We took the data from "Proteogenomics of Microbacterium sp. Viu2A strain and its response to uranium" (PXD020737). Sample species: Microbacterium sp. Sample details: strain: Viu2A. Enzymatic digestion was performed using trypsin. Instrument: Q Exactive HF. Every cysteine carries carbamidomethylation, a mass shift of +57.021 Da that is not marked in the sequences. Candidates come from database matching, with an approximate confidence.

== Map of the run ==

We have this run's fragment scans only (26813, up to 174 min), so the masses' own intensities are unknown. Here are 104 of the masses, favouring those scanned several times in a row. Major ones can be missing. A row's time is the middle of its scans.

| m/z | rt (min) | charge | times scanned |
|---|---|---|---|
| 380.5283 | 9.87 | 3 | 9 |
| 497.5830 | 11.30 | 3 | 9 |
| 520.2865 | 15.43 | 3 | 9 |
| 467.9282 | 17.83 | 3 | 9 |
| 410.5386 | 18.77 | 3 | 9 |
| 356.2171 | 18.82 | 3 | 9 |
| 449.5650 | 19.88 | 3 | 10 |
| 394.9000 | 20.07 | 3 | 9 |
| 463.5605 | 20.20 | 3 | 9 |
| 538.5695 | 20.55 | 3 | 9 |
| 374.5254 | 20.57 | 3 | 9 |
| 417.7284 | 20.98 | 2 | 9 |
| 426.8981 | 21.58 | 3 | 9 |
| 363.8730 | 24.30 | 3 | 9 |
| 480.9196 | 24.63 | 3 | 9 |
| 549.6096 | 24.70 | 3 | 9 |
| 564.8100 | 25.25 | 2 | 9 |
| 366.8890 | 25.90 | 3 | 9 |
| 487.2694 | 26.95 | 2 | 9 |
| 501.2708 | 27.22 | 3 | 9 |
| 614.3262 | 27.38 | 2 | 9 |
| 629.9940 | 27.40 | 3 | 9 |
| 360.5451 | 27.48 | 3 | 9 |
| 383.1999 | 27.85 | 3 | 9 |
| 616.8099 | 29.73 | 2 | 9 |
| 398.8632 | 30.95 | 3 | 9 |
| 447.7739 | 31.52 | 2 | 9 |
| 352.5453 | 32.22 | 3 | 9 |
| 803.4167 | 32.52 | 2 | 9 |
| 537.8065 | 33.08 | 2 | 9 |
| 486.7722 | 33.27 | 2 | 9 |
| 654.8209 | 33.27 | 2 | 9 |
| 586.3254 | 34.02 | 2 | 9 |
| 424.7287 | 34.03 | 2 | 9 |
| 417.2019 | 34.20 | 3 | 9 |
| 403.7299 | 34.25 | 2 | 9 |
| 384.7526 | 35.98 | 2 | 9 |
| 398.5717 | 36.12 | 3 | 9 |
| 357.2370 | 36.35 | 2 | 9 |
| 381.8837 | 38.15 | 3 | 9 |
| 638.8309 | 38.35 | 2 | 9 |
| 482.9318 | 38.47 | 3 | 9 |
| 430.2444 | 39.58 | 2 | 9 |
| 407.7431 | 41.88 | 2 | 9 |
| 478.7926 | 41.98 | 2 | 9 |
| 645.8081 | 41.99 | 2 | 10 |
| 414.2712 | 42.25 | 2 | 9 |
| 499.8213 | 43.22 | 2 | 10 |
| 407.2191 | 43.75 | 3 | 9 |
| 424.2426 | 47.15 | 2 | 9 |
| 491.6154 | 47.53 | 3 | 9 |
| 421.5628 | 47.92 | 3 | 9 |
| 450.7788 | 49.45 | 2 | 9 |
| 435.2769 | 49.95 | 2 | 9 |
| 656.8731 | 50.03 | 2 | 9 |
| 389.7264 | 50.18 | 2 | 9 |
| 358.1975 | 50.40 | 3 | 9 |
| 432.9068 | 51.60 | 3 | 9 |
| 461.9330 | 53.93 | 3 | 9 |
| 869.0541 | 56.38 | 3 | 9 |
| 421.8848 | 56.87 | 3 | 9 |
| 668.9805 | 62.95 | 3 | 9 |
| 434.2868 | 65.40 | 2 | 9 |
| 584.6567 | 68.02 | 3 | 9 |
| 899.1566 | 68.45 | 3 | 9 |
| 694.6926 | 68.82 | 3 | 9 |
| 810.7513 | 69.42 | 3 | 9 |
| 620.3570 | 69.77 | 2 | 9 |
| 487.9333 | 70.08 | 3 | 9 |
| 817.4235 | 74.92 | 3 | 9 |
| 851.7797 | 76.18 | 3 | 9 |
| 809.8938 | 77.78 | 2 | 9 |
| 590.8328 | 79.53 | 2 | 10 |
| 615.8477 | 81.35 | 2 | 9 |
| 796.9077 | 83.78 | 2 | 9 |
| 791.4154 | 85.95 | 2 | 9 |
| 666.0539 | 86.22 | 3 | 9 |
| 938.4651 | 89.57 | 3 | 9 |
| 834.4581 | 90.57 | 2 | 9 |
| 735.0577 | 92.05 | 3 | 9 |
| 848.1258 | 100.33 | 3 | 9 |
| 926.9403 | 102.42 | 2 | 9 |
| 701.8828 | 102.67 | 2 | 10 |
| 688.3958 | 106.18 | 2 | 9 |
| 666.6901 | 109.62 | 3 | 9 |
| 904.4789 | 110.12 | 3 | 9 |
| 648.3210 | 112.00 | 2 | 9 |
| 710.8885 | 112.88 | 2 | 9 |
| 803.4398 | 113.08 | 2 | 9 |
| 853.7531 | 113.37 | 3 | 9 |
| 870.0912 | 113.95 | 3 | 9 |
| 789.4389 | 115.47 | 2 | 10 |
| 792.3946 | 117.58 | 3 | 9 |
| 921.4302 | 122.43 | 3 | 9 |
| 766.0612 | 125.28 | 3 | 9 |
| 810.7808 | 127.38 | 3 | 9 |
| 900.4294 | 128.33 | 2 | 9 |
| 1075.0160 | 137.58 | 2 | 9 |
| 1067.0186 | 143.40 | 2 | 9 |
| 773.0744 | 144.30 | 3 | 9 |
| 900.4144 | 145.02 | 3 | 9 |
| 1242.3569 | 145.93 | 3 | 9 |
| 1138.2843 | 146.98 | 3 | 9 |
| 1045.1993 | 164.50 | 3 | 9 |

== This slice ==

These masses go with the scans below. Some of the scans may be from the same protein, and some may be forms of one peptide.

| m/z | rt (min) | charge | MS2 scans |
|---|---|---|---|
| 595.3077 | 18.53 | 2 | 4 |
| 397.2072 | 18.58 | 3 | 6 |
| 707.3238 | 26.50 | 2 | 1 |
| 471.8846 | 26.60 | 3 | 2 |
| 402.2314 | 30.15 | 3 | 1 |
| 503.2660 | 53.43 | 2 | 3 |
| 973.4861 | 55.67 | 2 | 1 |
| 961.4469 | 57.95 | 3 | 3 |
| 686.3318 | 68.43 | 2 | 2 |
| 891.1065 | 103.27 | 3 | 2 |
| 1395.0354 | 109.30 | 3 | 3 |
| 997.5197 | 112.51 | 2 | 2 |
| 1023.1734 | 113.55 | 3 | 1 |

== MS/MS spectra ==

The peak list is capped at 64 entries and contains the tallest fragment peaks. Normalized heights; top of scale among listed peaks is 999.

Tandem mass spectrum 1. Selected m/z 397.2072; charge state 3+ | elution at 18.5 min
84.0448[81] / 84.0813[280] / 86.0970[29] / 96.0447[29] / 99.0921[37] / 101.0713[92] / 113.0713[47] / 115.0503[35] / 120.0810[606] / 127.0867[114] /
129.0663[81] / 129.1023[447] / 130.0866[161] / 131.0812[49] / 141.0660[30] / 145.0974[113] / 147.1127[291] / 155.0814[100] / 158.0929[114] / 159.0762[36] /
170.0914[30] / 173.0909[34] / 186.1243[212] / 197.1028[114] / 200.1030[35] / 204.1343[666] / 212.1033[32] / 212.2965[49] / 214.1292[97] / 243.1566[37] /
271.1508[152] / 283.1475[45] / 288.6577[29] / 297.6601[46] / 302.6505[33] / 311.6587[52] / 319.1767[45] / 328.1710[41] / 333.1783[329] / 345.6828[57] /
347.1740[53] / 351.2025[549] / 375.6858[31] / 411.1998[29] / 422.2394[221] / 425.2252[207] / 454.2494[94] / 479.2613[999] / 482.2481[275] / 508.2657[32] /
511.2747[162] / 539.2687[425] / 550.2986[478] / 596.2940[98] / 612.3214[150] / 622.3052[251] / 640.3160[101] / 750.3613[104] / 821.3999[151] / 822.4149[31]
Assigned peaks: y1 = 147.1127; y2 = 204.1343; y3 = 351.2025; y4 = 422.2394; y5 = 479.2613; y6 = 550.2986; y10 = 822.4149; b2 = 214.1292; b3 = 271.1508; b5 = 425.2252; b6 = 482.2481; b7 = 539.2687; b8 = 640.3160; y1-H2O = 129.1023; y1-NH3 = 130.0866; y2-H2O = 186.1243; y8-H2O++ = 345.6828; b2-NH3 = 197.1028; b8-H2O = 622.3052; b8-H2O++ = 311.6587; b9-H2O++ = 347.1740; b10-H2O = 750.3613; b10-H2O++ = 375.6858; b11-H2O = 821.3999; b11-H2O++ = 411.1998; a3 = 243.1566; a6 = 454.2494; a7 = 511.2747; a8 = 612.3214; internal AG-CO = 101.0713; internal GG = 115.0503; internal GP-CO = 127.0867; internal AG = 129.0663; internal GT-CO = 131.0812; internal GT-H2O = 141.0660; internal TA-CO = 145.0974; internal GP = 155.0814; internal GT = 159.0762; internal TA = 173.0909; internal AGA = 200.1030; internal GPG = 212.1033; Imm-K-NH3 = 84.0813; Imm-F = 120.0810
Putative IDs:
1. GRGPGGGTAGAFGK	99%
Protein: Translation initiation factor IF-2 (infB, A0AAD4A005, Microbacterium maritypicum)

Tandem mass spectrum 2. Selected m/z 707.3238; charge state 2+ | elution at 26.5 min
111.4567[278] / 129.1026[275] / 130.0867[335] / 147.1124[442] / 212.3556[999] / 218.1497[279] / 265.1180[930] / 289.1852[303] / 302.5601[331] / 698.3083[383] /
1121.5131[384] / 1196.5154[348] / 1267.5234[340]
Assigned peaks: y1 = 147.1124; y2 = 218.1497; y3 = 289.1852; y11 = 1121.5131; b11 = 1196.5154; b12 = 1267.5234; y1-H2O = 129.1026; y1-NH3 = 130.0867; a2 = 265.1180; parent-H2O++ = 698.3083
Putative IDs:
1. EYGSGSSRDWAAK	90%
Protein: Aconitate hydratase A (F6W70_08850, A0AAD3X587, Microbacterium maritypicum)

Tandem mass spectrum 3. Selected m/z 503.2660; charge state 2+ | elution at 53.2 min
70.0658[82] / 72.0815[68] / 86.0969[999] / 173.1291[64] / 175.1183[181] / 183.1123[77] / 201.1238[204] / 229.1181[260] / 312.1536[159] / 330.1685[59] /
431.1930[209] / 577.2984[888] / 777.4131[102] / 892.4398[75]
Assigned peaks: y5 = 577.2984; y7 = 777.4131; y8 = 892.4398; b2 = 229.1181; b3 = 330.1685; b3-H2O = 312.1536; a2 = 201.1238; internal PGFE = 431.1930; Imm-P = 70.0658; Imm-V = 72.0815; Imm-L/I = 86.0969
Putative IDs:
1. IDTVPGFEK	99%
Protein: Aconitate hydratase A (F6W70_08850, A0AAD3X587, Microbacterium maritypicum)

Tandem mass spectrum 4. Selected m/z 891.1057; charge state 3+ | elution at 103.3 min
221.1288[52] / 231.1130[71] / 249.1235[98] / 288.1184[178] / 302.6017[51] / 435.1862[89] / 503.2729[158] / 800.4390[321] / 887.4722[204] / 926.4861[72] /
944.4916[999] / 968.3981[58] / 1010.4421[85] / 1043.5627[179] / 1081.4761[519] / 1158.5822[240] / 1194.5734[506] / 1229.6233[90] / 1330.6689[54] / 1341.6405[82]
Assigned peaks: none made
Putative IDs: unknown

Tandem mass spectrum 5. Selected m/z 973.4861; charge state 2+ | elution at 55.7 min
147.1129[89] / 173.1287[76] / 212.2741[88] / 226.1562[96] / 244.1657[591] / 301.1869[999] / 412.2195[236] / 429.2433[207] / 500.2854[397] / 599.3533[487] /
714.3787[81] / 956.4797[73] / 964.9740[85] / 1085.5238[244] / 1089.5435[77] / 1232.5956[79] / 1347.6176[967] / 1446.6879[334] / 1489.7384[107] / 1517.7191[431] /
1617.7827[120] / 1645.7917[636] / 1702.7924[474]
Assigned peaks: y1 = 147.1129; y2 = 244.1657; y3 = 301.1869; y4 = 429.2433; y5 = 500.2854; y6 = 599.3533; y7 = 714.3787; y10 = 1089.5435; b8 = 956.4797; b9 = 1085.5238; b10 = 1232.5956; b11 = 1347.6176; b12 = 1446.6879; b13 = 1517.7191; b14 = 1645.7917; b15 = 1702.7924; y2-H2O = 226.1562; y4-NH3 = 412.2195; a2 = 173.1287; a13 = 1489.7384; a14 = 1617.7827; parent-NH3++ = 964.9740
Putative IDs:
1. SLEENQRVEFDVAQGPK	99%
Protein: Cold-shock protein (NMQ05_00255, A0ACD4B6E2, Microbacterium maritypicum)

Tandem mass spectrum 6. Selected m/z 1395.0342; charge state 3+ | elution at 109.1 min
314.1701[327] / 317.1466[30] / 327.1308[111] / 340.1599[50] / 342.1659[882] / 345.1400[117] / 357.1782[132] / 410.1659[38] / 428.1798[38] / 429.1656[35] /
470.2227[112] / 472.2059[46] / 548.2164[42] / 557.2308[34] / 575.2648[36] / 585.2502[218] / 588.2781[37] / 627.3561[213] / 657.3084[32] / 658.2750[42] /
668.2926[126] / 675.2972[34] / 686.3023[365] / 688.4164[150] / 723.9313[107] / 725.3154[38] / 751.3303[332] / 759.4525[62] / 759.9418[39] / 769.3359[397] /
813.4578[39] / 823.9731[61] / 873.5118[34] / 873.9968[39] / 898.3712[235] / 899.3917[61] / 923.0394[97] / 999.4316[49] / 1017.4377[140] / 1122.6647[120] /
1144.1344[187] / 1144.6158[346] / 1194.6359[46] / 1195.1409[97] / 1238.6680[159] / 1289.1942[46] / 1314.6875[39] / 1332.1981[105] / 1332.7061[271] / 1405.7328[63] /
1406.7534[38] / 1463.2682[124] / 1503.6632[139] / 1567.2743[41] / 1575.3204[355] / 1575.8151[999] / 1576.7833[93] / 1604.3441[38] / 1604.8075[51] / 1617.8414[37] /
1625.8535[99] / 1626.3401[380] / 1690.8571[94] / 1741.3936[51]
Assigned peaks: none made
Putative IDs: no peptide assigned

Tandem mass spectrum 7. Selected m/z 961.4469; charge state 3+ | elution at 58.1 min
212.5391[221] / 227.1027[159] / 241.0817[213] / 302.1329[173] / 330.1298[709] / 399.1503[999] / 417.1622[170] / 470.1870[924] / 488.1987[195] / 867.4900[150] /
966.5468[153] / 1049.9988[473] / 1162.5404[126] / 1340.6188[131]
Assigned peaks: y8 = 966.5468; b3 = 330.1298; b4 = 417.1622; b5 = 488.1987; b2-H2O = 241.0817; b4-H2O = 399.1503; b5-H2O = 470.1870; a3 = 302.1329; internal PE = 227.1027
Putative IDs:
1. [+42.0106]-TDASAAPEPASTDSSLEEDVHEQKAVR	60%
2. something unlisted	40%
Protein: Lysine--tRNA ligase (lysS, A0ACD4B866, Microbacterium maritypicum), if the peptide is right

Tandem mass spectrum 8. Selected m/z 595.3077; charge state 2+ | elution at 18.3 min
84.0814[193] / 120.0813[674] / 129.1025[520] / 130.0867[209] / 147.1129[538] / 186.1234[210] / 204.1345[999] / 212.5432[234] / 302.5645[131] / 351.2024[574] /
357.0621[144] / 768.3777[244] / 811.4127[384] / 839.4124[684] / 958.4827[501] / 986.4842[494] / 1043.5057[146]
The same neutral mass as scan 1, in a different charge state and at about the same time. Shared peaks include that scan's y1, y2 and y3.
Assigned peaks: y1 = 147.1129; y2 = 204.1345; y3 = 351.2024; b10 = 768.3777; b11 = 839.4124; b12 = 986.4842; b13 = 1043.5057; y1-H2O = 129.1025; y1-NH3 = 130.0867; y2-H2O = 186.1234; y12-H2O = 958.4827; a11 = 811.4127; Imm-K-NH3 = 84.0814; Imm-F = 120.0813
Putative IDs:
1. GRGPGGGTAGAFGK	90%
Protein: Translation initiation factor IF-2 (infB, A0AAD4A005, Microbacterium maritypicum)

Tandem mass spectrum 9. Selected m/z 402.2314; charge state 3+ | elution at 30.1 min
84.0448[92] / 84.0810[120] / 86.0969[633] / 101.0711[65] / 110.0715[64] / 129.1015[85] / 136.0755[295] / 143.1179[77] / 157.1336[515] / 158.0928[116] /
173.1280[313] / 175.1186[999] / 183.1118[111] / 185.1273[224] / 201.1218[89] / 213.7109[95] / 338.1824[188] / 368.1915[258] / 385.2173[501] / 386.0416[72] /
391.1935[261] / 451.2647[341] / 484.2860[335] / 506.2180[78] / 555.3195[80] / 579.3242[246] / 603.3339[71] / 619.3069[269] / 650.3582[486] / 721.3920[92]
Assigned peaks: y1 = 175.1186; y2 = 338.1824; y3 = 451.2647; y4 = 579.3242; y5 = 650.3582; y6 = 721.3920; b4 = 385.2173; b5 = 484.2860; b6 = 555.3195; y1-NH3 = 158.0928; b2-NH3 = 183.1118; b4-NH3 = 368.1915; Imm-Q-NH3 = 84.0448; Imm-K-NH3 = 84.0810; Imm-L/I = 86.0969; Imm-Q = 101.0711; Imm-Y = 136.0755
Putative IDs:
1. KAGQVAAQLYR	99%
Protein: Peptidoglycan DD-metalloendopeptidase family protein (NMQ05_02825, A0ACD4B860, Microbacterium maritypicum)

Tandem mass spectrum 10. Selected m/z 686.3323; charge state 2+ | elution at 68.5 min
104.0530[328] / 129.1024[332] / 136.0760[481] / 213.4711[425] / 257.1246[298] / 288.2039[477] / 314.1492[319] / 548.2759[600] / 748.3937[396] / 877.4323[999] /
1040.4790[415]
Assigned peaks: y6 = 548.2759; y8 = 748.3937; y9 = 877.4323; b3-H2O = 314.1492; Imm-M = 104.0530; Imm-Y = 136.0760
Putative IDs:
1. ISMYESLSAASGR	90%
Protein: Lysine--tRNA ligase (lysS, A0ACD4B866, Microbacterium maritypicum)

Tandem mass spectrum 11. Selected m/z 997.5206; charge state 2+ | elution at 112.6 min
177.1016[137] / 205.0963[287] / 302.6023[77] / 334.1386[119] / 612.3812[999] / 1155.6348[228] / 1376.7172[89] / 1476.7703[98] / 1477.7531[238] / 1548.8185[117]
Assigned peaks: y5 = 612.3812; y10 = 1155.6348; y13 = 1476.7703; b2 = 205.0963; b3 = 334.1386; a2 = 177.1016
Putative IDs:
1. GFELATGYSELVDPVIQR	90%
Protein: Lysine--tRNA ligase (lysS, A0ACD4B866, Microbacterium maritypicum)

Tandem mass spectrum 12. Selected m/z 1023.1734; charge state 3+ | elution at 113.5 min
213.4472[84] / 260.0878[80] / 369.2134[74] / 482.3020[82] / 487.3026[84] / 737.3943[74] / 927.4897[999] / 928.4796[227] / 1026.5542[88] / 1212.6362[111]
Assigned peaks: y4 = 487.3026; y8 = 927.4897; y9 = 1026.5542; y10 = 1212.6362; b4 = 369.2134; b5 = 482.3020
Putative IDs:
1. TPIGLETAGPAHFGYDVEWVPVEDIAQR	60%
2. something unlisted	40%
Protein: DUF917 domain-containing protein (F6W70_11215, A0AAD3X0E6, Microbacterium maritypicum), if the peptide is right

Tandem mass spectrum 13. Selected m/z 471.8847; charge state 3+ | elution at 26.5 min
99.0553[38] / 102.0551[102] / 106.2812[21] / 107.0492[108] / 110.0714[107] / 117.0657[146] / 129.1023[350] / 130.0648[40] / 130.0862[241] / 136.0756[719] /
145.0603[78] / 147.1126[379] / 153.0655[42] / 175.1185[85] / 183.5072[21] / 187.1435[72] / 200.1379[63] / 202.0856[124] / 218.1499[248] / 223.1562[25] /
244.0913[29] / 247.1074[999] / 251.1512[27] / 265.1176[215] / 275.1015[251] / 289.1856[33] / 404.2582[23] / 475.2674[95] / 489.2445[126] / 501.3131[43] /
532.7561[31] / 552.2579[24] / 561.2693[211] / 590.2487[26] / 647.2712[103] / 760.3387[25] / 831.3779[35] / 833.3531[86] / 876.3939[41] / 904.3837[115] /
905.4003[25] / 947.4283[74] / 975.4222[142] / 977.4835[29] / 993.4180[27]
Same neutral mass as scan 2, at another charge and at about the same time. The peaks in common include scan 2's y1, y2 and y3.
Assigned peaks: y1 = 147.1126; y2 = 218.1499; y3 = 289.1856; y4 = 475.2674; y9 = 977.4835; y9++ = 489.2445; y10++ = 532.7561; y11++ = 561.2693; y1-H2O = 129.1023; y1-NH3 = 130.0862; y2-H2O = 200.1379; y11-H2O++ = 552.2579; b2-H2O = 275.1015; b11-NH3++ = 590.2487; a1 = 102.0551; a2 = 265.1176; internal GS-CO = 117.0657; internal GS = 145.0603; Imm-Y = 136.0756
Putative IDs:
1. EYGSGSSRDWAAK	99%
Protein: Aconitate hydratase A (F6W70_08850, A0AAD3X587, Microbacterium maritypicum)

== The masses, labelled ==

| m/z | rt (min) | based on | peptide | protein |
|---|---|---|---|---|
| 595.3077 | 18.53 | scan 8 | GRGPGGGTAGAFGK | infB |
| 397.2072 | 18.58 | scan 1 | GRGPGGGTAGAFGK | infB |
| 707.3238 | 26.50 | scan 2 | EYGSGSSRDWAAK | Aconitate hydratase A (A0AAD3X587) |
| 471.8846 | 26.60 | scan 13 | EYGSGSSRDWAAK | Aconitate hydratase A (A0AAD3X587) |
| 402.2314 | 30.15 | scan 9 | KAGQVAAQLYR | Peptidoglycan DD-metalloendopeptidase family protein (A0ACD4B860) |
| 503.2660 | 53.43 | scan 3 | IDTVPGFEK | Aconitate hydratase A (A0AAD3X587) |
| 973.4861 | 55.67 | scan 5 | SLEENQRVEFDVAQGPK | Cold-shock protein (A0ACD4B6E2) |
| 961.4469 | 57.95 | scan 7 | [+42.0106]-TDASAAPEPASTDSSLEEDVHEQKAVR (uncertain) | lysS, if the peptide is right |
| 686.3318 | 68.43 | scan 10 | ISMYESLSAASGR | lysS |
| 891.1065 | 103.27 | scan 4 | no label | - |
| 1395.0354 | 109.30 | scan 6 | no label | - |
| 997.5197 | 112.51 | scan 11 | GFELATGYSELVDPVIQR | lysS |
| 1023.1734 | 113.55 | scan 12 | TPIGLETAGPAHFGYDVEWVPVEDIAQR (uncertain) | DUF917 domain-containing protein (A0AAD3X0E6), if the peptide is right |

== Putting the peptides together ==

- Scans 2, 3 and 13: 2 peptides of Aconitate hydratase A (F6W70_08850, A0AAD3X587, Microbacterium maritypicum). These scans cover residues 25-33 and 817-829 of its 944 residues.
- Scans 10 and 11: 2 peptides of Lysine--tRNA ligase (lysS, A0ACD4B866, Microbacterium maritypicum). These scans cover residues 337-349 and 429-446 of its 510 residues. Scan 7 may belong here too.